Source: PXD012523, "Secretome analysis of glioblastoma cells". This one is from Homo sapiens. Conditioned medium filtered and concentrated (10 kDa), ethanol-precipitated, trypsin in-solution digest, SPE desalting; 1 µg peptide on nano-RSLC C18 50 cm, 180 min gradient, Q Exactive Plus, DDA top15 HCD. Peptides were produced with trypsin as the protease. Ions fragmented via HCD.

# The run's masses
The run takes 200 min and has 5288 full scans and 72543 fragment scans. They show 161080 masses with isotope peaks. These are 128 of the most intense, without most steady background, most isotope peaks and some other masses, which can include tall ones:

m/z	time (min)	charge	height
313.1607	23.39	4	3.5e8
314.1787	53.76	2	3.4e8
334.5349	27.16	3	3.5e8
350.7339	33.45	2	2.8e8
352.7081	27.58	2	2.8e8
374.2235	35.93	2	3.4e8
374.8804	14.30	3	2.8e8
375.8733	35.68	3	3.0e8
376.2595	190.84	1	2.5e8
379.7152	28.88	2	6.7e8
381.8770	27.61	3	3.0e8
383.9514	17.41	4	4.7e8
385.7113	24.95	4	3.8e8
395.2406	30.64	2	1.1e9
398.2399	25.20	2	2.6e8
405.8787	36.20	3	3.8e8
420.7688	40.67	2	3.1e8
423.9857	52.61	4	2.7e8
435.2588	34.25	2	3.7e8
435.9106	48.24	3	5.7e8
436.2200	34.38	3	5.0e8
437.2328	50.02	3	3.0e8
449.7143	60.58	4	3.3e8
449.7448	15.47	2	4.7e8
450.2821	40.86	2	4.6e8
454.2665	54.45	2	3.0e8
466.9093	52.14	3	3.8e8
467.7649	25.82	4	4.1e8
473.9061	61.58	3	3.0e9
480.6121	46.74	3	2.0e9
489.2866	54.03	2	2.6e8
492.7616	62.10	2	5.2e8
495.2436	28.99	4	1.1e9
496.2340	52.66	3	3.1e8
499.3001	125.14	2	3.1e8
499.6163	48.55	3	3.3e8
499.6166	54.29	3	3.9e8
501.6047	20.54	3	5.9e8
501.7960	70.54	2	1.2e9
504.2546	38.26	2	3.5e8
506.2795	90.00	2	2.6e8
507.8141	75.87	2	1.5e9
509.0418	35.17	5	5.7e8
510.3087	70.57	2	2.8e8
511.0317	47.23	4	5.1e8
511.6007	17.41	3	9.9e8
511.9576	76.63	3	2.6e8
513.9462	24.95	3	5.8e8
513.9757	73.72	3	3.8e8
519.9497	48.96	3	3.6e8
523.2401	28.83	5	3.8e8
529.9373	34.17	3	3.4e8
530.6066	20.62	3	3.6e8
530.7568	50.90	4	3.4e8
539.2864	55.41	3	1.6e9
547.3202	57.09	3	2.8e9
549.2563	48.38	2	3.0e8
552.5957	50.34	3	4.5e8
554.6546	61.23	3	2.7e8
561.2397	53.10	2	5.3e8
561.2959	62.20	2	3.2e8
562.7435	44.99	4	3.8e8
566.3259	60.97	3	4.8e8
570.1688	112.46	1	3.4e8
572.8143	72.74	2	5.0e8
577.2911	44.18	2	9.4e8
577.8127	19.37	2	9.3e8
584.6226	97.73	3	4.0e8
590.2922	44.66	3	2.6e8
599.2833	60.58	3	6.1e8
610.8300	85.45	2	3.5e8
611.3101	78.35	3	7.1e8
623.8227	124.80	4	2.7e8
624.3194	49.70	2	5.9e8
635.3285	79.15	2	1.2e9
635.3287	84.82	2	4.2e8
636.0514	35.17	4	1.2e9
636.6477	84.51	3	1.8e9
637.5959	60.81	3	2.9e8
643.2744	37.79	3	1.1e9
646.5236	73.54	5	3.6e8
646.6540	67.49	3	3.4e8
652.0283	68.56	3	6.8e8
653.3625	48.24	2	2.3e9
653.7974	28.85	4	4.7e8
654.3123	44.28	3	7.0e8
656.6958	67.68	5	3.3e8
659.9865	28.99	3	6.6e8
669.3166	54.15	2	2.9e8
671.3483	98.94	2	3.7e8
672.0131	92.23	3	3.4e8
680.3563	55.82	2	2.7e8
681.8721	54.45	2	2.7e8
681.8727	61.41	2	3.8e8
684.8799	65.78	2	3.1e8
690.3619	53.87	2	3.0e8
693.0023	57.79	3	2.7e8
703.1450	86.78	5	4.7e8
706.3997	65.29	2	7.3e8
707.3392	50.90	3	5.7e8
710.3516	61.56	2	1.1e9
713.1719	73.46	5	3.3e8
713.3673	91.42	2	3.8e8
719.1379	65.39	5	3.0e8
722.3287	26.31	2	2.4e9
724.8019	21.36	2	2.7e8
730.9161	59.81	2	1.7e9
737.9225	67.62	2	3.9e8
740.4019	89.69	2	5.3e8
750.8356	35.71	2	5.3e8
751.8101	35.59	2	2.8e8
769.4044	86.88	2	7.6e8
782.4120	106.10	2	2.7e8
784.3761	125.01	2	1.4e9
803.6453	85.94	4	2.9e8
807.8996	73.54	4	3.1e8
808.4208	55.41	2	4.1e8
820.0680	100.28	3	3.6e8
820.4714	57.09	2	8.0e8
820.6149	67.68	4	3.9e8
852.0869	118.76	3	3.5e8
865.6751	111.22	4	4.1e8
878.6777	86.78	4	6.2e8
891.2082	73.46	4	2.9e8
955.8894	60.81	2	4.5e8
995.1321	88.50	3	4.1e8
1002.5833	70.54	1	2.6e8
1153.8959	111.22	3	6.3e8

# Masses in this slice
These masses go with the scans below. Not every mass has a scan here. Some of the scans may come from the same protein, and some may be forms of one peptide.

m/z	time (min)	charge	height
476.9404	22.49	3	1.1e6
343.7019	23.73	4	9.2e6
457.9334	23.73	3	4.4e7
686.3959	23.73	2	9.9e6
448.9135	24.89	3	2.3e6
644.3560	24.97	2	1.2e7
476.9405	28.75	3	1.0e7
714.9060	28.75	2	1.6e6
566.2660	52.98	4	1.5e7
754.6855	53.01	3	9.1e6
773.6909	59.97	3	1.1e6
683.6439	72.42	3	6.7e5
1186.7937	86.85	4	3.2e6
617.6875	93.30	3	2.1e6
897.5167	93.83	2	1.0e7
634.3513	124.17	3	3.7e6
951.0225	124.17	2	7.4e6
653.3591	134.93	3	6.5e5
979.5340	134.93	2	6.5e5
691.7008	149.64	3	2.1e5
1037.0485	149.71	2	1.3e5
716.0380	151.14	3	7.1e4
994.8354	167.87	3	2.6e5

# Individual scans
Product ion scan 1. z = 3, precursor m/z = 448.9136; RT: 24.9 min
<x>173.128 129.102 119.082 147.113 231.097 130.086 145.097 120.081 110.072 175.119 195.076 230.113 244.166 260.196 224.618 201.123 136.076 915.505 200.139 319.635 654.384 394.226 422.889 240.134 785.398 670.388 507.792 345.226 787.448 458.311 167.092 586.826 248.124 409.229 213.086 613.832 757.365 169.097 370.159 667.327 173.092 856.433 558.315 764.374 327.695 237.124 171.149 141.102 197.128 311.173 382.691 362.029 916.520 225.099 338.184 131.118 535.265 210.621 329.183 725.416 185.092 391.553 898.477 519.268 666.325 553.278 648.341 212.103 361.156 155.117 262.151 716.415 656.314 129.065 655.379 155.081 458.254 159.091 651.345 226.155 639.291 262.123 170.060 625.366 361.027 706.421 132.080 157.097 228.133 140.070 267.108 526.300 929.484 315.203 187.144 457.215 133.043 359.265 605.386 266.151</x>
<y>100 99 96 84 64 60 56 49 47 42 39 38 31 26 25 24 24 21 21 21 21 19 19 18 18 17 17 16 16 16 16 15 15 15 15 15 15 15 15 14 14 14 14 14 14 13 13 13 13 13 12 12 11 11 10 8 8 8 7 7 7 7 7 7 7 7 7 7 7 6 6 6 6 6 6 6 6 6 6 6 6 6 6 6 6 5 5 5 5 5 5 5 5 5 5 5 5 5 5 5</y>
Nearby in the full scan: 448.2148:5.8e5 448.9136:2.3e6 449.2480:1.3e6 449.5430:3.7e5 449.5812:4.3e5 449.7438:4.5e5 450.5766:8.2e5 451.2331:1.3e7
Ions assigned:
147.113 → y1 +K
260.196 → y2 +L
359.265 → y3 +V
716.415 → y5 +H(cam)Y
787.448 → y6 +A
394.226 → y6²⁺
915.505 → y7 +Q
458.254 → y7²⁺
507.792 → y8²⁺ +V
558.315 → y9²⁺ +T
230.113 → b2 +TQ
129.102 → y1-H2O
130.086 → y1-NH3
898.477 → y7-NH3
613.832 → y10-NH3²⁺
212.103 → b2-H2O
213.086 → b2-NH3
311.173 → int QTV-H2O
329.183 → int QTV
110.072 → imm. H
136.076 → imm. Y
What it could be:
#1 TQTVQAH(cam)YVLK | likely
Source protein: Alpha-2-macroglobulin (A2M, Q7SIH1, Bos taurus), a common contaminant, if the peptide is right

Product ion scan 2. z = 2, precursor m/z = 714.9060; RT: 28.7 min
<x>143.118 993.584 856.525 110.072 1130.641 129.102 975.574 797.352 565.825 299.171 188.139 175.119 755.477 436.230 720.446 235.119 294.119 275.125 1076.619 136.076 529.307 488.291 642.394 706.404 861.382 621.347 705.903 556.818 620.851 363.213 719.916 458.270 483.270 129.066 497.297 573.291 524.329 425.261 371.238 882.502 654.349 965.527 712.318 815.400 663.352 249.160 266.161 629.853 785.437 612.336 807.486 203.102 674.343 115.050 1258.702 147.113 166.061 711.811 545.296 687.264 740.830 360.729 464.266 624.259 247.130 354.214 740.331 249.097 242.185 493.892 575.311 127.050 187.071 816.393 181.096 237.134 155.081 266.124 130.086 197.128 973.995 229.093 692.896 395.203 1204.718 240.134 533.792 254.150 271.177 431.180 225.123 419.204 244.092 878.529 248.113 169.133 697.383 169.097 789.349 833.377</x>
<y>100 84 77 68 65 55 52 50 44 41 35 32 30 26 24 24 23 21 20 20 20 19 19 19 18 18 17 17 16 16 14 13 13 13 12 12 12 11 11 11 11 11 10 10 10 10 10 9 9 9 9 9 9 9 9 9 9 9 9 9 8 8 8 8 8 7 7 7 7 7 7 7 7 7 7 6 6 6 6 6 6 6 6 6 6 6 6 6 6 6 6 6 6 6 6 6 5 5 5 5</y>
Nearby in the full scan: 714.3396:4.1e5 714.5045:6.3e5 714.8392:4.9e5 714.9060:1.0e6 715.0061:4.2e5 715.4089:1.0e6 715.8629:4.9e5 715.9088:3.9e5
Ions assigned:
175.119 → y1 +R
371.238 → y3 +PV
458.270 → y4 +S
529.307 → y5 +A
642.394 → y6 +L
755.477 → y7 +L
856.525 → y8 +T
993.584 → y9 +H
497.297 → y9²⁺
1130.641 → y10 +H
565.825 → y10²⁺
1258.702 → y11 +Q
629.853 → y11²⁺
299.171 → b2 +(cam)-IQ
436.230 → b3 +H
573.291 → b4 +H
674.343 → b5 +T
354.214 → y3-NH3
975.574 → y9-H2O
488.291 → y9-H2O²⁺
556.818 → y10-H2O²⁺
620.851 → y11-H2O²⁺
621.347 → y11-NH3²⁺
419.204 → b3-NH3
882.502 → b7-H2O
143.118 → a1
271.177 → a2
545.296 → a4
705.903 → parent-H2O²⁺
169.133 → int PV-CO
197.128 → int PV
247.130 → int HH-CO
266.124 → int QH
275.125 → int HH
110.072 → imm. H
706.404 → parent-H2O²⁺ isotope
What it could be:
#1 (cam)-IQHHTLLASPVR | very likely
Source protein: Alpha-2-macroglobulin (A2M, Q7SIH1, Bos taurus), a common contaminant

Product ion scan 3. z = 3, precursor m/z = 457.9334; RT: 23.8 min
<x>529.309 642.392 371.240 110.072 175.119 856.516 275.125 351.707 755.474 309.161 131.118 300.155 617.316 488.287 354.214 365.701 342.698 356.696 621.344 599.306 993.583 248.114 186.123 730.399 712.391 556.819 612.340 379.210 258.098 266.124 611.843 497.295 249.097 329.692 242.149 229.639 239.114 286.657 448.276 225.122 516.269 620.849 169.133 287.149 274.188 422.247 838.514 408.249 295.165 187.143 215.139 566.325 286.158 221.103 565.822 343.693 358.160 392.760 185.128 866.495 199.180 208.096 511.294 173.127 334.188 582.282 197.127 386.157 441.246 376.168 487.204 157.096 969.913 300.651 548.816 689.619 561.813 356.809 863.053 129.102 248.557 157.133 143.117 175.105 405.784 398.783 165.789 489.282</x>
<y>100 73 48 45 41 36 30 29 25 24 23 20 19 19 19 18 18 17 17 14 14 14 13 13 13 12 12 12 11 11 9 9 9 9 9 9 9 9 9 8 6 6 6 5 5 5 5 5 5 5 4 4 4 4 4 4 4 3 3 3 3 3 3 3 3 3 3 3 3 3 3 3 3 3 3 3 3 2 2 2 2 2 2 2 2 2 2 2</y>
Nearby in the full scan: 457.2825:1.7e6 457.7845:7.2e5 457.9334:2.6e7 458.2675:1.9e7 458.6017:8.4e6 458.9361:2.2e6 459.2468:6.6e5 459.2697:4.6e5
Compared with scan 2, the neutral mass is about 57.02 Da lighter. The peaks in common include scan 2's y3, y5, y6, y7, y8, y9, y9²⁺ and y10²⁺. Moved by the same mass: scan 2's b2 to 242.149, b3 to 379.210, b4 to 516.269, b5 to 617.316.
Ions assigned:
175.119 → y1 +R
274.188 → y2 +V
371.240 → y3 +P
186.123 → y3²⁺
229.639 → y4²⁺ +S
529.309 → y5 +A
642.392 → y6 +L
755.474 → y7 +L
856.516 → y8 +T
993.583 → y9 +H
497.295 → y9²⁺
565.822 → y10²⁺ +H
242.149 → b2 +IQ
379.210 → b3 +H
516.269 → b4 +H
617.316 → b5 +T
309.161 → b5²⁺
730.399 → b6 +L
365.701 → b6²⁺
422.247 → b7²⁺ +L
354.214 → y3-NH3
441.246 → y4-NH3
511.294 → y5-H2O
838.514 → y8-H2O
488.287 → y9-H2O²⁺
556.819 → y10-H2O²⁺
620.849 → y11-H2O²⁺
621.344 → y11-NH3²⁺
225.122 → b2-NH3
599.306 → b5-H2O
300.155 → b5-H2O²⁺
300.651 → b5-NH3²⁺
712.391 → b6-H2O
356.696 → b6-H2O²⁺
157.133 → int LA-CO
169.133 → int PV-CO
185.128 → int LA
187.143 → int TL-CO
197.127 → int PV
215.139 → int TL
221.103 → int HT-H2O
239.114 → int HT
266.124 → int QH
275.125 → int HH
110.072 → imm. H
566.325 → y10²⁺ isotope
What it could be:
#1 IQHHTLLASPVR | near certain
Source protein: Alpha-2-macroglobulin (A2M, Q7SIH1, Bos taurus), a common contaminant

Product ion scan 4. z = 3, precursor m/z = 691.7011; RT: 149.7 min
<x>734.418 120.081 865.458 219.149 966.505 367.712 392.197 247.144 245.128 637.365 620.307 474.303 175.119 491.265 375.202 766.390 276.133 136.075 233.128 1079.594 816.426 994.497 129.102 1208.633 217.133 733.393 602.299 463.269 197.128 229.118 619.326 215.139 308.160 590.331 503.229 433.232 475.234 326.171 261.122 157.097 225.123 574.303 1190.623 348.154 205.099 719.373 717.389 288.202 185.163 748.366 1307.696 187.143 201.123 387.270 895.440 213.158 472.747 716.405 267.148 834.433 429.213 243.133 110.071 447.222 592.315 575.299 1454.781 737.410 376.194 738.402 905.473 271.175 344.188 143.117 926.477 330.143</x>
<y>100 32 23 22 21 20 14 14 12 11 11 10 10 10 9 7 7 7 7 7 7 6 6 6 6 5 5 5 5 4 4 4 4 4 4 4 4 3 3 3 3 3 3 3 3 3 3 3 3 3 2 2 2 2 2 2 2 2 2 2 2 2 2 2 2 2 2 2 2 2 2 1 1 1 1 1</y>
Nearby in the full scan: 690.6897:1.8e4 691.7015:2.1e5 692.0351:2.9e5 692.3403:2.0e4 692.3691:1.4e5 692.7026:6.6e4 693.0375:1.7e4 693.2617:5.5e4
Ions assigned:
175.119 → y1 +R
288.202 → y2 +I
387.270 → y3 +V
474.303 → y4 +S
637.365 → y5 +Y
734.418 → y6 +P
367.712 → y6²⁺
433.232 → y7²⁺ +M
966.505 → y8 +T
1079.594 → y9 +L
1307.696 → y11 +VE
247.144 → b2 +VF
375.202 → b3 +Q
619.326 → b5 +PF
766.390 → b6 +F
865.458 → b7 +V
994.497 → b8 +E
1208.633 → b10 +LT
271.175 → y2-NH3
716.405 → y6-H2O
717.389 → y6-NH3
719.373 → y12-NH3²⁺
602.299 → b5-NH3
1190.623 → b10-H2O
219.149 → a2
185.163 → int VI-CO
187.143 → int LT-CO
197.128 → int LT-H2O
201.123 → int VE-CO
213.158 → int VI
215.139 → int LT
217.133 → int PF-CO
225.123 → int EL-H2O
229.118 → int VE
233.128 → int PY-CO
243.133 → int EL
245.128 → int PF
261.122 → int PY
276.133 → int FQ
330.143 → int PYS-H2O
348.154 → int PYS
392.197 → int PFF
447.222 → int PYSV
491.265 → int PFFV
620.307 → int PFFVE
733.393 → int PFFVEL
120.081 → imm. F
136.075 → imm. Y
What it could be:
#1 VFQPFFVELTMPYSVIR | near certain
Source protein: Alpha-2-macroglobulin (A2M, Q7SIH1, Bos taurus), a common contaminant

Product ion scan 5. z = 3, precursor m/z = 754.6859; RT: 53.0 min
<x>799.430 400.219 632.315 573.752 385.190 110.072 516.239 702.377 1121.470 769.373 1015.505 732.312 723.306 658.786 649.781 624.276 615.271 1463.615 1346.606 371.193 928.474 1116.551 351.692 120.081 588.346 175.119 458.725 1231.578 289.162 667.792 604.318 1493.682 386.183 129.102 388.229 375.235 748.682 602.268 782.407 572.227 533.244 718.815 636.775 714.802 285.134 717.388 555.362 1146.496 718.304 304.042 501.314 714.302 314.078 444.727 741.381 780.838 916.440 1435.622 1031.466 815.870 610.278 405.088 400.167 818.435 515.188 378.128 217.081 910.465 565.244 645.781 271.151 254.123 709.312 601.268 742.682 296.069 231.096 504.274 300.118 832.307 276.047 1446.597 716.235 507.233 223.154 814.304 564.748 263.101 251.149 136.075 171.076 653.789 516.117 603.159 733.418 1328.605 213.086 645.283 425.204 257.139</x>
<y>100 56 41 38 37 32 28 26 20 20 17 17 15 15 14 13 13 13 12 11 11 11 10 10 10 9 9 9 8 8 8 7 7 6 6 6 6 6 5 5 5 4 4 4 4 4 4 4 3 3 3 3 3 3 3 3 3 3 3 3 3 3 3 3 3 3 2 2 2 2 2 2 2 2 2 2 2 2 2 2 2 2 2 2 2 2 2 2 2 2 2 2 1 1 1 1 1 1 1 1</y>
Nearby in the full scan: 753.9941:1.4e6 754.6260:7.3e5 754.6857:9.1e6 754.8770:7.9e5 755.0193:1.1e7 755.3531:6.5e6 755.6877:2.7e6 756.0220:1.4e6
Ions assigned:
175.119 → y1 +R
375.235 → y3 +TV
504.274 → y4 +E
702.377 → y6 +PT
351.692 → y6²⁺
799.430 → y7 +P
400.219 → y7²⁺
928.474 → y8 +E
1015.505 → y9 +S
1116.551 → y10 +T
1231.578 → y11 +D
1346.606 → y12 +D
1493.682 → y13 +F
815.870 → y14²⁺ +H
271.151 → b2 +NR
533.244 → b4 +DF
632.315 → b5 +V
769.373 → b6 +H
385.190 → b6²⁺
916.440 → b7 +F
458.725 → b7²⁺
1031.466 → b8 +D
516.239 → b8²⁺
1146.496 → b9 +D
573.752 → b9²⁺
624.276 → b10²⁺ +T
667.792 → b11²⁺ +S
1463.615 → b12 +E
732.312 → b12²⁺
780.838 → b13²⁺ +P
782.407 → y7-NH3
910.465 → y8-H2O
1328.605 → y12-H2O
254.123 → b2-NH3
507.233 → b8-H2O²⁺
564.748 → b9-H2O²⁺
565.244 → b9-NH3²⁺
615.271 → b10-H2O²⁺
658.786 → b11-H2O²⁺
1446.597 → b12-NH3
723.306 → b12-H2O²⁺
604.318 → a5
741.381 → a6
1435.622 → a12
748.682 → parent-H2O³⁺
213.086 → int TE-H2O
217.081 → int DT
231.096 → int TE
257.139 → int HF-CO
263.101 → int DF
285.134 → int HF
378.128 → int FDD
425.204 → int EPPT
515.188 → int HFDD
110.072 → imm. H
120.081 → imm. F
What it could be:
#1 NRDFVHFDDTSEPPTETVR | near certain
Source protein: Alpha-2-macroglobulin (A2M, Q7SIH1, Bos taurus), a common contaminant

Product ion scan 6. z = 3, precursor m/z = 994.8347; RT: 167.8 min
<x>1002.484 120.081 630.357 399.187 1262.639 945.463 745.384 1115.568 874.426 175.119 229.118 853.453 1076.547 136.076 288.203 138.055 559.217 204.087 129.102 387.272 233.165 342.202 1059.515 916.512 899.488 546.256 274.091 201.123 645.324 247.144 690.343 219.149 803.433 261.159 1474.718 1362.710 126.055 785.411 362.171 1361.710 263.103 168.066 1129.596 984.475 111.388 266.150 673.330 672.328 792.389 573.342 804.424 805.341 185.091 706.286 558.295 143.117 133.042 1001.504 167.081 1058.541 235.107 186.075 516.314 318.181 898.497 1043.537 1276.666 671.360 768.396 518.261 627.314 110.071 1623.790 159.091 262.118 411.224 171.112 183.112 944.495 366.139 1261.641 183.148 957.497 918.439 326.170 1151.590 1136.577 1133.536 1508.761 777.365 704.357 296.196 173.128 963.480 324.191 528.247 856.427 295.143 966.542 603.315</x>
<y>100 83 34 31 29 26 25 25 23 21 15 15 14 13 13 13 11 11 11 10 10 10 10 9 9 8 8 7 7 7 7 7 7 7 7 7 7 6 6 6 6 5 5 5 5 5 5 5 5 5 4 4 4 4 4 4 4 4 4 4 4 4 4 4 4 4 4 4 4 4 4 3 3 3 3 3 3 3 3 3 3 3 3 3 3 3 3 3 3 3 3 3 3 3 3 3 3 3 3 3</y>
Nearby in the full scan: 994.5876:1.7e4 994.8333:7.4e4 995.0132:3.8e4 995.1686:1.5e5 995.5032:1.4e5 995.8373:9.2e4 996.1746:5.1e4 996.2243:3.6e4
Ions assigned:
175.119 → y1 +R
288.203 → y2 +L
387.272 → y3 +V
516.314 → y4 +Q(deam)
630.357 → y6 +GG
745.384 → y7 +D
874.426 → y8 +E
945.463 → y9 +A
1002.484 → y10 +G
1115.568 → y11 +L
1262.639 → y12 +F
1361.710 → y13 +V
1508.761 → y14 +F
1623.790 → y15 +D
229.118 → b2 +EV
342.202 → b3 +I
603.315 → b5 +FN
690.343 → b6 +S
803.433 → b7 +L
916.512 → b8 +L
1076.547 → b9 +C(cam)
1474.718 → b13
984.475 → y10-H2O
324.191 → b3-H2O
785.411 → b7-H2O
898.497 → b8-H2O
899.488 → b8-NH3
1058.541 → b9-H2O
1059.515 → b9-NH3
201.123 → a2
143.117 → int LG-CO
167.081 → int PS-H2O
171.112 → int LG
185.091 → int PS
219.149 → int FV-CO
233.165 → int IF-CO
235.107 → int DF-CO
247.144 → int FV
261.159 → int IF
262.118 → int FN
263.103 → int DF
318.181 → int FLG
362.171 → int VDF
399.187 → int PSVD
546.256 → int PSVDF
645.324 → int PSVDFV
120.081 → imm. F
133.042 → imm. C(cam)
1362.710 → y13 isotope
What it could be:
#1 EVIFNSLLC(cam)PSVDFVFLGAEDGGQ(deam)VLR | near certain
Source protein: Alpha-2-macroglobulin (A2M, Q7SIH1, Bos taurus), a common contaminant

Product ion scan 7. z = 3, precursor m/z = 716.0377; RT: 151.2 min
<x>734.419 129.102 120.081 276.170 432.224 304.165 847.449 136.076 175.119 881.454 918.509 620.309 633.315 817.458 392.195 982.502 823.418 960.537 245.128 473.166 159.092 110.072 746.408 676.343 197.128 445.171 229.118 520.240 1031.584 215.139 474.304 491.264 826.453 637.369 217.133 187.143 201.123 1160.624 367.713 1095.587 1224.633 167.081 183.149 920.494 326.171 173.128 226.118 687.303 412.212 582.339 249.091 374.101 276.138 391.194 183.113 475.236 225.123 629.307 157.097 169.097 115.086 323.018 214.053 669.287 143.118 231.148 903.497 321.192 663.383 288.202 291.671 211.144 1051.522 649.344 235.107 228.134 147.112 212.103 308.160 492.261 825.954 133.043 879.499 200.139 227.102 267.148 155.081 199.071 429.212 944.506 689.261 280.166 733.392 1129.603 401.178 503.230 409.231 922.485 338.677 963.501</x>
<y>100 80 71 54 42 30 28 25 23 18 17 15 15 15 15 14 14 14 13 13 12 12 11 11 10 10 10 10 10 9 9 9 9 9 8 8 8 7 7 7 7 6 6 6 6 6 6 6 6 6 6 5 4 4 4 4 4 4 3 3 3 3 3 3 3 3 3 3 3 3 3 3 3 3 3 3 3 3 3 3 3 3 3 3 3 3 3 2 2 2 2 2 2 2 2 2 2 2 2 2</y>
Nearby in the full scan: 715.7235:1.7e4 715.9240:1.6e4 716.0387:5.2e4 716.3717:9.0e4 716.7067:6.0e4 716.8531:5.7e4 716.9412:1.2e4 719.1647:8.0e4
Against scan 4, this peptide measures about 73.01 Da heavier. Shared peaks include that scan's y1, y2, y4, y5, y6 and y6²⁺.
Ions assigned:
175.119 → y1 +R
288.202 → y2 +I
474.304 → y4 +SV
637.369 → y5 +Y
734.419 → y6 +P
367.713 → y6²⁺
881.454 → y7 +M(ox)
982.502 → y8 +T
1095.587 → y9 +L
1224.633 → y10 +E
157.097 → b1 +(cam)-V
304.165 → b2 +F
432.224 → b3 +Q
676.343 → b5 +PF
823.418 → b6 +F
922.485 → b7 +V
1051.522 → b8 +E
817.458 → y7-CH4SO
918.509 → y8-CH4SO
1031.584 → y9-CH4SO
1160.624 → y10-CH4SO
129.102 → a1
276.170 → a2
187.143 → int LT-CO
197.128 → int LT-H2O
201.123 → int VE-CO
215.139 → int LT
217.133 → int PF-CO
226.118 → int QP
229.118 → int VE
245.128 → int PF
249.091 → int TM(ox)
392.195 → int PFF
491.264 → int PFFV
620.309 → int PFFVE
733.392 → int PFFVEL
120.081 → imm. F
136.076 → imm. Y
What it could be:
#1 (cam)-VFQPFFVELTM(ox)PYSVIR | very likely
Source protein: Alpha-2-macroglobulin (A2M, Q7SIH1, Bos taurus), a common contaminant

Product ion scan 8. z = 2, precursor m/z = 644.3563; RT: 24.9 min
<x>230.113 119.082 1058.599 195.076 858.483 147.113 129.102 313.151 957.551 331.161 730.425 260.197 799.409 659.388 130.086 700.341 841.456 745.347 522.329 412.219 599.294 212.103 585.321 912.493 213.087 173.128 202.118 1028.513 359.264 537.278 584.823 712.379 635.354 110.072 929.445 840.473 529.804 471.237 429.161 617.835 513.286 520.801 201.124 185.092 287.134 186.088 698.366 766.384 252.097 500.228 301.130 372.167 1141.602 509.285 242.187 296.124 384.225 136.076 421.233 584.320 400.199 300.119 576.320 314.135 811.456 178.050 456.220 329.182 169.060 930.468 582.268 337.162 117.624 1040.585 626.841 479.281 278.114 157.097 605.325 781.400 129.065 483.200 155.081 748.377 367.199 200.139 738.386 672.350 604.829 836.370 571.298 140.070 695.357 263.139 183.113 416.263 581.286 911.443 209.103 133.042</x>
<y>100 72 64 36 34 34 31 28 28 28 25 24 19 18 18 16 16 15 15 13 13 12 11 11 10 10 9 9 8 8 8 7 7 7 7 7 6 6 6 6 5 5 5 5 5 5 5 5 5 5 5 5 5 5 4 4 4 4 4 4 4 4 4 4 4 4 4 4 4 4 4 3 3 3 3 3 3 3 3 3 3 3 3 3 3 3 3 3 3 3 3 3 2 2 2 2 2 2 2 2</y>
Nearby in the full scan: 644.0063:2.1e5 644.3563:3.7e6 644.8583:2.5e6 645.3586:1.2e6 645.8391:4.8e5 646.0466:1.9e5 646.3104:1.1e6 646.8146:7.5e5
Ions assigned:
147.113 → y1 +K
260.197 → y2 +L
359.264 → y3 +V
522.329 → y4 +Y
659.388 → y5 +H
730.425 → y6 +A
858.483 → y7 +Q
957.551 → y8 +V
479.281 → y8²⁺
1058.599 → y9 +T
529.804 → y9²⁺
230.113 → b2 +TQ
331.161 → b3 +T
766.384 → b7
929.445 → b8 +Y
1028.513 → b9 +V
1141.602 → b10 +L
571.298 → b10²⁺
129.102 → y1-H2O
130.086 → y1-NH3
242.187 → y2-H2O
841.456 → y7-NH3
421.233 → y7-NH3²⁺
1040.585 → y9-H2O
520.801 → y9-H2O²⁺
584.823 → y10-H2O²⁺
585.321 → y10-NH3²⁺
212.103 → b2-H2O
213.087 → b2-NH3
313.151 → b3-H2O
314.135 → b3-NH3
412.219 → b4-H2O
748.377 → b7-H2O
911.443 → b8-H2O
456.220 → b8-H2O²⁺
202.118 → a2
738.386 → a7
635.354 → parent-H2O²⁺
173.128 → int TV-CO
183.113 → int TV-H2O
201.124 → int TV
209.103 → int AH
263.139 → int YV
301.130 → int HY
329.182 → int QTV
337.162 → int QAH
372.167 → int AHY
400.199 → int HYV
471.237 → int AHYV
500.228 → int QAHY
513.286 → int HYVL
110.072 → imm. H
136.076 → imm. Y
What it could be:
#1 TQTVQAHYVLK | near certain
Source protein: Alpha-2-macroglobulin (A2M, Q7SIH1, Bos taurus), a common contaminant

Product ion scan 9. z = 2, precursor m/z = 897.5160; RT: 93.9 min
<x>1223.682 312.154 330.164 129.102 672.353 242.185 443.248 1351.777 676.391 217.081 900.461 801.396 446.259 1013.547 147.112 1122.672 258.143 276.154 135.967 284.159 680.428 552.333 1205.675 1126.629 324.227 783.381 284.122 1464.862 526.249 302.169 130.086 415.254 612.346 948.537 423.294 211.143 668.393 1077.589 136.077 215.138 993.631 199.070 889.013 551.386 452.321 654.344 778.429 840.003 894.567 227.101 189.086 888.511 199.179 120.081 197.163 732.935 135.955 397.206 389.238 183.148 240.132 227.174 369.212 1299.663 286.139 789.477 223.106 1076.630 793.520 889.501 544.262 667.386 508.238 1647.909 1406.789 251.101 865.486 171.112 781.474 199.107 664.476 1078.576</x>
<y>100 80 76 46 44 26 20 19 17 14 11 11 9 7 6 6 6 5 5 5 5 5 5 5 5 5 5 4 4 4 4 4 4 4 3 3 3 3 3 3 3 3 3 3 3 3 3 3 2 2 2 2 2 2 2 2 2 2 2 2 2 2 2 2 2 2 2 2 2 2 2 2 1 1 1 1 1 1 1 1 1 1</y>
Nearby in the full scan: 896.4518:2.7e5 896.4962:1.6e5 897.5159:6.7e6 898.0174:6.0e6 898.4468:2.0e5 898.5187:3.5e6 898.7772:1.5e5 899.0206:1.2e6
Ions assigned:
147.112 → y1 +K
276.154 → y2 +E
389.238 → y3 +L
446.259 → y4 +G
672.353 → y6 +PE
801.396 → y7 +E
900.461 → y8 +V
1013.547 → y9 +L
1126.629 → y10 +L
1223.682 → y11 +P
612.346 → y11²⁺
1351.777 → y12 +K
676.391 → y12²⁺
1464.862 → y13 +I
732.935 → y13²⁺
789.477 → y14²⁺ +I
840.003 → y15²⁺ +T
217.081 → b2 +DT
330.164 → b3 +I
443.248 → b4 +I
668.393 → b6 +KP
781.474 → b7 +L
894.567 → b8 +L
993.631 → b9 +V
1122.672 → b10 +E
1647.909 → b15
129.102 → y1-H2O
130.086 → y1-NH3
258.143 → y2-H2O
654.344 → y6-H2O
783.381 → y7-H2O
1205.675 → y11-H2O
667.386 → y12-H2O²⁺
199.070 → b2-H2O
312.154 → b3-H2O
189.086 → a2
302.169 → a3
415.254 → a4
888.511 → parent-H2O²⁺
171.112 → int GL
183.148 → int PL-CO
199.107 → int EP-CO
199.179 → int II-CO
211.143 → int PL
215.138 → int TI
227.101 → int EP
227.174 → int II
242.185 → int IK
284.122 → int PEG
324.227 → int PLL
397.206 → int PEGL
423.294 → int PLLV
452.321 → int IIKP
526.249 → int PEGLE
552.333 → int PLLVE
889.013 → parent-H2O²⁺ isotope
What it could be:
#1 DTIIKPLLVEPEGLEK | near certain
Source protein: Alpha-2-macroglobulin (A2M, Q7SIH1, Bos taurus), a common contaminant

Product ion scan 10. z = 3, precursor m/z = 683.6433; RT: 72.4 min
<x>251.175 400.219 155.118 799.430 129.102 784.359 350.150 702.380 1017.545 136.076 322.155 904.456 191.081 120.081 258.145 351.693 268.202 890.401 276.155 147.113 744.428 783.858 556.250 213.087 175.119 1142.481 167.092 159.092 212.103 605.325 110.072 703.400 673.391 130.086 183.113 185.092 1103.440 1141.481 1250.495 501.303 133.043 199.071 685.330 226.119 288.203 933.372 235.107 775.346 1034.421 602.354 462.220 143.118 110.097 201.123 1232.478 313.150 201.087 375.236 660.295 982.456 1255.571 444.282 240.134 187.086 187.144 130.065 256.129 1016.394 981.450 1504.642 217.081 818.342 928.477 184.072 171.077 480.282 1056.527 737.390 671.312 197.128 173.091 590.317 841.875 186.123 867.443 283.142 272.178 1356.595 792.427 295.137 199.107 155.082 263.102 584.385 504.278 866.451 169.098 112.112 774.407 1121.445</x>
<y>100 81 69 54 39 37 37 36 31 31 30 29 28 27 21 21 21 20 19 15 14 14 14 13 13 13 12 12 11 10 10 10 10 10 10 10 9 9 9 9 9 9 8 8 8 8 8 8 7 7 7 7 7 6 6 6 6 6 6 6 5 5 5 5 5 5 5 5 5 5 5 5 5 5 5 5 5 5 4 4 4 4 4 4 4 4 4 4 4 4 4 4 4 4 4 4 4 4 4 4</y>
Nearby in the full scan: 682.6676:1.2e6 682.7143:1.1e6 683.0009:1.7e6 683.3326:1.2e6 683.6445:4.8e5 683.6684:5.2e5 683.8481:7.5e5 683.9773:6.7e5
Relative to scan 5, the neutral mass is about 213.13 Da lighter. Recurring here: that scan's y1, y3, y4, y6, y6²⁺, y7, y7²⁺ and y8. Shifted by that mass: scan 5's b6 to 556.250 (b4 here), b8 to 818.342 (b6 here), b9 to 933.372 (b7 here), b12 to 1250.495 (b10 here).
Ions assigned:
175.119 → y1 +R
375.236 → y3 +TV
504.278 → y4 +E
605.325 → y5 +T
702.380 → y6 +P
351.693 → y6²⁺
799.430 → y7 +P
400.219 → y7²⁺
928.477 → y8 +E
263.102 → b2 +DF
556.250 → b4 +VH(cam)
818.342 → b6 +FD
933.372 → b7 +D
1034.421 → b8 +T
1121.445 → b9 +S
1250.495 → b10 +E
1103.440 → b9-H2O
1232.478 → b10-H2O
235.107 → a2
110.072 → imm. H
120.081 → imm. F
What it could be:
#1 DFVH(cam)FDDTSEPPTETVR | likely
Source protein: Alpha-2-macroglobulin (A2M, Q7SIH1, Bos taurus), a common contaminant, if the peptide is right

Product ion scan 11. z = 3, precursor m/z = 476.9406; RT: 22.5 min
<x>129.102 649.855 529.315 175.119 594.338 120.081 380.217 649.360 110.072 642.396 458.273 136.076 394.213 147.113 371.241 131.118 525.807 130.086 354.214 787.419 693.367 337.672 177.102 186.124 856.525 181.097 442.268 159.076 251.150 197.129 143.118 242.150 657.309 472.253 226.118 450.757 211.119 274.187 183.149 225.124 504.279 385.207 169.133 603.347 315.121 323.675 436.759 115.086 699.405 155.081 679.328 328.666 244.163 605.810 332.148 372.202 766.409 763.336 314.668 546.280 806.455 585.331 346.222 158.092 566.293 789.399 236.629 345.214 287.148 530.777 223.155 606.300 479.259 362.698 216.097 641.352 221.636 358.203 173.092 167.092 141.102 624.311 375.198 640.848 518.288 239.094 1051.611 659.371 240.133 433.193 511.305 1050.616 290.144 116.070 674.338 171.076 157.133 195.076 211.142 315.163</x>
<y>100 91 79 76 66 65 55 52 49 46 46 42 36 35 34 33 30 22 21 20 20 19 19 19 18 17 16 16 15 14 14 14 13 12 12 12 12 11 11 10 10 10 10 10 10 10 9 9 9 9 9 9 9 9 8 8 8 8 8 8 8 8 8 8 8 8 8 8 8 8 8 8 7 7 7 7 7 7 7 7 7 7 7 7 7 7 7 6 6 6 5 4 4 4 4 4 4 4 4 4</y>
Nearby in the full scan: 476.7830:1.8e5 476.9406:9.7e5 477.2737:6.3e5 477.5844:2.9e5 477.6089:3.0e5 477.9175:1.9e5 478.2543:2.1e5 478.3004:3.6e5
Same neutral mass as scan 2, at another charge, but 6 min earlier. A modification may sit on another residue here, which would move the fragments between the two sites. Shared peaks include scan 2's b5, y1, y3, y4, y5, y6 and y8.
Ions assigned:
175.119 → y1 +R
274.187 → y2 +V
371.241 → y3 +P
186.124 → y3²⁺
458.273 → y4 +S
529.315 → y5 +A
642.396 → y6 +L
856.525 → y8 +TL
525.807 → y9²⁺ +H(cam)
594.338 → y10²⁺ +H
242.150 → b2 +IQ
287.148 → b4²⁺ +HH(cam)
674.338 → b5 +T
337.672 → b5²⁺
787.419 → b6 +L
394.213 → b6²⁺
450.757 → b7²⁺ +L
158.092 → y1-NH3
354.214 → y3-NH3
585.331 → y10-H2O²⁺
649.360 → y11-H2O²⁺
649.855 → y11-NH3²⁺
225.124 → b2-NH3
657.309 → b5-NH3
328.666 → b5-H2O²⁺
385.207 → b6-H2O²⁺
159.076 → int AS
169.133 → int PV-CO
197.129 → int PV
332.148 → int HH(cam)
433.193 → int HH(cam)T
546.280 → int HH(cam)TL
110.072 → imm. H
What it could be:
#1 IQHH(cam)TLLASPVR | very likely
Source protein: Alpha-2-macroglobulin (A2M, Q7SIH1, Bos taurus), a common contaminant

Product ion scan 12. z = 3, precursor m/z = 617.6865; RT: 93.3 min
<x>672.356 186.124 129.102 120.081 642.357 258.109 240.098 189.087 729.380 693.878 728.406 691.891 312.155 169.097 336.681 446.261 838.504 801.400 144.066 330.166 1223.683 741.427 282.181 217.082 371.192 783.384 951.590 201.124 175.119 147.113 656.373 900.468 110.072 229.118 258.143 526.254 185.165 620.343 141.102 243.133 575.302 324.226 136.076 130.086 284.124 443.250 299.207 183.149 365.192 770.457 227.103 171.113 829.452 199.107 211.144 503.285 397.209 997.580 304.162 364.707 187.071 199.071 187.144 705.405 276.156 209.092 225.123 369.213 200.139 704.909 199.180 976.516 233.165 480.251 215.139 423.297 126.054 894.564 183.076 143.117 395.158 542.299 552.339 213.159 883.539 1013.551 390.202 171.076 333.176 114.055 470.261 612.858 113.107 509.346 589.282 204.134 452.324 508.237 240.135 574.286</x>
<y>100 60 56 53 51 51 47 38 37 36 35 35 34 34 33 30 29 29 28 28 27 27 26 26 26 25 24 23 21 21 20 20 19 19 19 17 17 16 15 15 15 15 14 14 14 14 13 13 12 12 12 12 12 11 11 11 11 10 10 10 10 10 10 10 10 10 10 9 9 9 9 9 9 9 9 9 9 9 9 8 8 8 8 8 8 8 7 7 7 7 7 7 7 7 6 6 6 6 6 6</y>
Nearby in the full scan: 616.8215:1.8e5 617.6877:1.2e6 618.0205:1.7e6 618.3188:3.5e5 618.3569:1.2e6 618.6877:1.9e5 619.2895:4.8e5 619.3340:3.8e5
Against scan 9, the neutral mass is about 57.02 Da heavier. Recurring here: that scan's y1, y2, y4, y6, y7, y8, y9 and y11. Moved by the same mass, divided by the ion's charge: that scan's b7 to 838.504, b8 to 951.590, y12²⁺ to 704.909.
Ions assigned:
147.113 → y1 +K
276.156 → y2 +E
446.261 → y4 +GL
575.302 → y5 +E
672.356 → y6 +P
336.681 → y6²⁺
801.400 → y7 +E
900.468 → y8 +V
1013.551 → y9 +L
1223.683 → y11 +PL
704.909 → y12²⁺ +K(cam)
217.082 → b2 +DT
330.166 → b3 +I
443.250 → b4 +I
838.504 → b7 +K(cam)PL
951.590 → b8 +L
129.102 → y1-H2O
130.086 → y1-NH3
258.143 → y2-H2O
783.384 → y7-H2O
199.071 → b2-H2O
312.155 → b3-H2O
189.087 → a2
284.124 → int PEG
324.226 → int PLL
397.209 → int PEGL
423.297 → int PLLV
509.346 → int IIK(cam)P
526.254 → int PEGLE
552.339 → int PLLVE
705.405 → y12²⁺ isotope
What it could be:
#1 DTIIK(cam)PLLVEPEGLEK | very likely
Source protein: Alpha-2-macroglobulin (A2M, Q7SIH1, Bos taurus), a common contaminant

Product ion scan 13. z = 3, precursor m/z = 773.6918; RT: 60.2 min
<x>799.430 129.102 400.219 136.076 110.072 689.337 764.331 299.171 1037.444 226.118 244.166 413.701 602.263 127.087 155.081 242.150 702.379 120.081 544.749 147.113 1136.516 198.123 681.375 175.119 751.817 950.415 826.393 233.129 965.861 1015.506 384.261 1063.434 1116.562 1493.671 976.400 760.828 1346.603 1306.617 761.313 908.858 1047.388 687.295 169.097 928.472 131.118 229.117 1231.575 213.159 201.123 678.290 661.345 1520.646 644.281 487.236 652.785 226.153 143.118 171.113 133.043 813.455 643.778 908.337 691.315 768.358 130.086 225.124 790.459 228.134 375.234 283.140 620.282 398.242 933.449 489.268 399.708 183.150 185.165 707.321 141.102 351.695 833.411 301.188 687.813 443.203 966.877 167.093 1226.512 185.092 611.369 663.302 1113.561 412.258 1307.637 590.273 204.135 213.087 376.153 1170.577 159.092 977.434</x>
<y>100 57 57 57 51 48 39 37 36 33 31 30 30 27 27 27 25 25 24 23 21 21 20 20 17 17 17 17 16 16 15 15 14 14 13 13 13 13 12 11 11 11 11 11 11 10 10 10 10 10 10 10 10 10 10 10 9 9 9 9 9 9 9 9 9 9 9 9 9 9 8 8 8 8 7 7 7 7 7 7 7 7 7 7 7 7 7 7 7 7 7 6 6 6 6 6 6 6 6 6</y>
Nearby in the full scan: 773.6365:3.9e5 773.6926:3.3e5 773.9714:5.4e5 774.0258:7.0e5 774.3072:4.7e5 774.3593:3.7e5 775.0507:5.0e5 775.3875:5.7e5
Relative to scan 5, this peptide measures about 57.02 Da heavier. Recurring here: scan 5's y7, y7²⁺, y8, y9, y10, y11, y12 and y13. Moved by the same mass, divided by the ion's charge: scan 5's b4 to 590.273, b5 to 689.337, b6 to 826.393, b6²⁺ to 413.701, b7²⁺ to 487.236.
Ions assigned:
175.119 → y1 +R
375.234 → y3 +TV
702.379 → y6 +PTE
351.695 → y6²⁺
799.430 → y7 +P
400.219 → y7²⁺
928.472 → y8 +E
1015.506 → y9 +S
1116.562 → y10 +T
1231.575 → y11 +D
1346.603 → y12 +D
1493.671 → y13 +F
443.203 → b3 +(cam)-NRD
590.273 → b4 +F
689.337 → b5 +V
826.393 → b6 +H
413.701 → b6²⁺
487.236 → b7²⁺ +F
544.749 → b8²⁺ +D
602.263 → b9²⁺ +D
652.785 → b10²⁺ +T
1520.646 → b12 +SE
760.828 → b12²⁺
643.778 → b10-H2O²⁺
687.295 → b11-H2O²⁺
751.817 → b12-H2O²⁺
661.345 → a5
110.072 → imm. H
120.081 → imm. F
644.281 → b10-H2O²⁺ isotope
What it could be:
#1 (cam)-NRDFVHFDDTSEPPTETVR | toss-up
#2 NRD(cam)FVHFDDTSEPPTETVR | long shot
The fragments leave the site open.
Source protein: Alpha-2-macroglobulin (A2M, Q7SIH1, Bos taurus), a common contaminant, if the peptide is right

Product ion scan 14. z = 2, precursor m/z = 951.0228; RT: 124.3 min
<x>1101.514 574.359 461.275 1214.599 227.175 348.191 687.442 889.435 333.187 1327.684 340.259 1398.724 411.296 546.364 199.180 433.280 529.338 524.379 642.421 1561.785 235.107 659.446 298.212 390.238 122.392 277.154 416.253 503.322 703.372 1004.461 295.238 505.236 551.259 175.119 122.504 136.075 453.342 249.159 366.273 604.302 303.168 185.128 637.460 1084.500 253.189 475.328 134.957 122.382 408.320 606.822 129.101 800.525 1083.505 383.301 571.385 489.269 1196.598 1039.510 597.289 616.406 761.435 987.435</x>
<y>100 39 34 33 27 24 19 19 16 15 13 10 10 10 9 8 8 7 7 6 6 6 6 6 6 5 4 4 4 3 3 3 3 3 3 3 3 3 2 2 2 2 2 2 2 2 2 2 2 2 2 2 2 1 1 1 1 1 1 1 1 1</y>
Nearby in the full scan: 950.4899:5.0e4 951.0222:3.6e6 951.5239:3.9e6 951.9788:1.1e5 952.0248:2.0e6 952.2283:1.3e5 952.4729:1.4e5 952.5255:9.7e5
Ions assigned:
175.119 → y1 +R
333.187 → y3 +SA
505.236 → y5 +GD
604.302 → y6 +V
703.372 → y7 +V
889.435 → y9 +GE
1004.461 → y10 +D
1101.514 → y11 +P
551.259 → y11²⁺
1214.599 → y12 +L
1327.684 → y13 +I
1398.724 → y14 +A
1561.785 → y15 +Y
227.175 → b2 +LL
340.259 → b3 +I
503.322 → b4 +Y
574.359 → b5 +A
687.442 → b6 +I
800.525 → b7 +L
987.435 → y10-NH3
1083.505 → y11-H2O
1196.598 → y12-H2O
199.180 → a2
475.328 → a4
546.364 → a5
659.446 → a6
185.128 → int AI
235.107 → int YA
249.159 → int IY-CO
277.154 → int IY
298.212 → int AIL
348.191 → int IYA
390.238 → int LIY
461.275 → int LIYA
597.289 → int PDGEVV
136.075 → imm. Y
1084.500 → y11-H2O isotope
What it could be:
#1 LLIYAILPDGEVVGDSAR | near certain
Source protein: Alpha-2-macroglobulin (A2M, Q7SIH1, Bos taurus), a common contaminant

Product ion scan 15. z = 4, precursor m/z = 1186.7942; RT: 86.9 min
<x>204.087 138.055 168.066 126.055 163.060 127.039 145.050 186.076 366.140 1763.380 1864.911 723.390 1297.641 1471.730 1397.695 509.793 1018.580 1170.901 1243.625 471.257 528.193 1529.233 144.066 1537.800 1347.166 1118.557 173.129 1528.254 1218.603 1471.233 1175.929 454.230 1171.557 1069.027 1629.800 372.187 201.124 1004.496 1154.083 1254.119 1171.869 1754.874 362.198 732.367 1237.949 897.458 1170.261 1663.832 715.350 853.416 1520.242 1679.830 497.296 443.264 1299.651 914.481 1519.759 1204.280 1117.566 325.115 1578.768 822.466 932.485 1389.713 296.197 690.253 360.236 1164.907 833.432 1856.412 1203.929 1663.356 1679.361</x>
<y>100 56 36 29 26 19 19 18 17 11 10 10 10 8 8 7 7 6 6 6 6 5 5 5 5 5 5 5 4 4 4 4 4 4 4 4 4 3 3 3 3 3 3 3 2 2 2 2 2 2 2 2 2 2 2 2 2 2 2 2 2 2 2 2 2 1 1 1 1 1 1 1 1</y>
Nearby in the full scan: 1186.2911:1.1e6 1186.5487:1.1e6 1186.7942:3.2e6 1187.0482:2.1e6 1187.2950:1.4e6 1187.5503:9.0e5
Ions assigned:
360.236 → y3 +GRK
497.296 → y4 +H
723.390 → y6 +PE
362.198 → y6²⁺
822.466 → y7 +V
1018.580 → y9 +PV
509.793 → y9²⁺
1004.496 → y18²⁺
1069.027 → y19²⁺ +E
1118.557 → y20²⁺ +V
1154.083 → y21²⁺ +A
1218.603 → y22²⁺ +E
1254.119 → y23²⁺ +A
1297.641 → y24²⁺ +S
1347.166 → y25²⁺ +V
1397.695 → y26²⁺ +T
1471.233 → y27²⁺ +F
1528.254 → y28²⁺ +N
201.124 → b2 +SL
372.187 → b4 +GN
471.257 → b5 +V
732.367 → b7 +NF
932.485 → b9 +TV
1389.713 → b14
1519.759 → y28-NH3²⁺
454.230 → b5-NH3
715.350 → b7-NH3
914.481 → b9-H2O
173.129 → a2
443.264 → a5
138.055 → HexNAc fragment oxonium
144.066 → HexNAc fragment oxonium
168.066 → HexNAc-2H2O oxonium
186.076 → HexNAc-H2O oxonium
204.087 → HexNAc oxonium
366.140 → HexHexNAc oxonium
528.193 → Hex2HexNAc oxonium
1175.929 → Y0³⁺
1243.625 → Y1³⁺
1763.380 → Y0²⁺
1864.911 → Y1²⁺
296.197 → int VPV
1471.730 → y27²⁺ isotope
What it could be:
#1 SLGNVN(HexNAc2Hex5)FTVSAEAVESQELC(cam)GSEVPVVPEHGRK at M+2 | very likely
Source protein: Alpha-2-macroglobulin (A2M, Q7SIH1, Bos taurus), a common contaminant

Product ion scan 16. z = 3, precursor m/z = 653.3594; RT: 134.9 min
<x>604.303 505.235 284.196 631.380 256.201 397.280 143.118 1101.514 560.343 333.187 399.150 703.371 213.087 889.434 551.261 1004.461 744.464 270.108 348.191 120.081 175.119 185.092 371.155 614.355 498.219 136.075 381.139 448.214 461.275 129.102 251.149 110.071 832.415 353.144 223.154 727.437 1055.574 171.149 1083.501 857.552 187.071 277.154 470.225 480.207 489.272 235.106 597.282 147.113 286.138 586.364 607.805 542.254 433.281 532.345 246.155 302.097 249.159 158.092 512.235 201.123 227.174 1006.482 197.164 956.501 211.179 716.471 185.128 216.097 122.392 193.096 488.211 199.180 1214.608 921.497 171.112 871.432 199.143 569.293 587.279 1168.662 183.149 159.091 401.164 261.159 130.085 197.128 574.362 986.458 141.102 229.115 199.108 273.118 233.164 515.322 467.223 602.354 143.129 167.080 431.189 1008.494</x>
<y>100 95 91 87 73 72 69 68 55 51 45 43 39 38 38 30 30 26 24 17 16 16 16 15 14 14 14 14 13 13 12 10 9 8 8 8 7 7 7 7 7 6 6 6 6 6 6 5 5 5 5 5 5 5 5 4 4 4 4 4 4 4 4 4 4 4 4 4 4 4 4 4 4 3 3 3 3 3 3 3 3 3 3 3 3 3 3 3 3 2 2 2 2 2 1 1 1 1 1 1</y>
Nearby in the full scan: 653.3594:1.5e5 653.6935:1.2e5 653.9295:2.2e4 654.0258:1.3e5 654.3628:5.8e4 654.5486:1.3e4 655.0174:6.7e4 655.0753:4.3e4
Against scan 14, this peptide measures about 57.03 Da heavier. Shared peaks include scan 14's y5, y6, y7, y9, y10, y11, y11²⁺ and y12. Moved by the same mass: that scan's b2 to 284.196, b3 to 397.280, b4 to 560.343, b5 to 631.380, b6 to 744.464.
Ions assigned:
175.119 → y1 +R
246.155 → y2 +A
333.187 → y3 +S
448.214 → y4 +D
505.235 → y5 +G
604.303 → y6 +V
703.371 → y7 +V
832.415 → y8 +E
889.434 → y9 +G
1004.461 → y10 +D
1101.514 → y11 +P
551.261 → y11²⁺
1214.608 → y12 +L
607.805 → y12²⁺
171.112 → b1 +(cam)-L
284.196 → b2 +L
397.280 → b3 +I
560.343 → b4 +Y
631.380 → b5 +A
744.464 → b6 +I
857.552 → b7 +L
158.092 → y1-NH3
431.189 → y4-NH3
216.097 → y4-NH3²⁺
488.211 → y5-NH3
587.279 → y6-NH3
871.432 → y9-H2O
986.458 → y10-H2O
1083.501 → y11-H2O
542.254 → y11-H2O²⁺
143.118 → a1
256.201 → a2
532.345 → a4
716.471 → a6
171.149 → int VV-CO
185.092 → int PD-CO
185.128 → int AI
187.071 → int GE
199.143 → int VV
199.180 → int LI-CO
201.123 → int EV-CO
213.087 → int PD
227.174 → int LI
229.115 → int EV
235.106 → int YA
249.159 → int IY-CO
270.108 → int PDG
277.154 → int IY
286.138 → int GEV
302.097 → int DGE
348.191 → int IYA
399.150 → int PDGE
401.164 → int DGEV
461.275 → int LIYA
498.219 → int PDGEV
597.282 → int PDGEVV
136.075 → imm. Y
What it could be:
#1 (cam)-LLIYAILPDGEVVGDSAR | very likely
Source protein: Alpha-2-macroglobulin (A2M, Q7SIH1, Bos taurus), a common contaminant

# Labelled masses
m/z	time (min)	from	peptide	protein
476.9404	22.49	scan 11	IQHH(cam)TLLASPVR	A2M of Bos taurus, a contaminant
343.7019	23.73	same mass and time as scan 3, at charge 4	IQHHTLLASPVR	A2M of Bos taurus, a contaminant
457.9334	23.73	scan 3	IQHHTLLASPVR	A2M of Bos taurus, a contaminant
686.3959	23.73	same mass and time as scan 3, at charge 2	IQHHTLLASPVR	A2M of Bos taurus, a contaminant
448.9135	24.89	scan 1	TQTVQAH(cam)YVLK (uncertain)	A2M of Bos taurus, a contaminant, if the peptide is right
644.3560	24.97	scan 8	TQTVQAHYVLK	A2M of Bos taurus, a contaminant
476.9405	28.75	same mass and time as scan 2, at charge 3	(cam)-IQHHTLLASPVR	A2M of Bos taurus, a contaminant
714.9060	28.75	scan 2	(cam)-IQHHTLLASPVR	A2M of Bos taurus, a contaminant
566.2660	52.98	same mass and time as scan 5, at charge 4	NRDFVHFDDTSEPPTETVR	A2M of Bos taurus, a contaminant
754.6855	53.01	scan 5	NRDFVHFDDTSEPPTETVR	A2M of Bos taurus, a contaminant
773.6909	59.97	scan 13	(cam)-NRDFVHFDDTSEPPTETVR (uncertain)	A2M of Bos taurus, a contaminant, if the peptide is right
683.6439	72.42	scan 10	DFVH(cam)FDDTSEPPTETVR (uncertain)	A2M of Bos taurus, a contaminant, if the peptide is right
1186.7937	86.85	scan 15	SLGNVN(HexNAc2Hex5)FTVSAEAVESQELC(cam)GSEVPVVPEHGRK at M+2	A2M of Bos taurus, a contaminant
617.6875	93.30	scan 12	DTIIK(cam)PLLVEPEGLEK	A2M of Bos taurus, a contaminant
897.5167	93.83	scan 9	DTIIKPLLVEPEGLEK	A2M of Bos taurus, a contaminant
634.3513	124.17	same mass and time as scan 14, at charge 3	LLIYAILPDGEVVGDSAR	A2M of Bos taurus, a contaminant
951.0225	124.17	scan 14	LLIYAILPDGEVVGDSAR	A2M of Bos taurus, a contaminant
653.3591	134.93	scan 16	(cam)-LLIYAILPDGEVVGDSAR	A2M of Bos taurus, a contaminant
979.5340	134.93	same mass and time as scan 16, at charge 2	(cam)-LLIYAILPDGEVVGDSAR	A2M of Bos taurus, a contaminant
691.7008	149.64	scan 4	VFQPFFVELTMPYSVIR	A2M of Bos taurus, a contaminant
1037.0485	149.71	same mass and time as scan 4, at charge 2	VFQPFFVELTMPYSVIR	A2M of Bos taurus, a contaminant
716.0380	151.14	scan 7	(cam)-VFQPFFVELTM(ox)PYSVIR	A2M of Bos taurus, a contaminant
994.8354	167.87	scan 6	EVIFNSLLC(cam)PSVDFVFLGAEDGGQ(deam)VLR	A2M of Bos taurus, a contaminant

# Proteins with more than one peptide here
- Scans 2, 3, 4, 5, 6, 7, 8, 9, 11, 12, 14, 15 and 16: 8 peptides of Alpha-2-macroglobulin (A2M, Q7SIH1, Bos taurus), a common contaminant. These scans cover residues 473-483, 540-557, 699-710, 716-734, 790-806 and 865-940 of its 1510 residues. Scans 1, 10 and 13 may belong here too.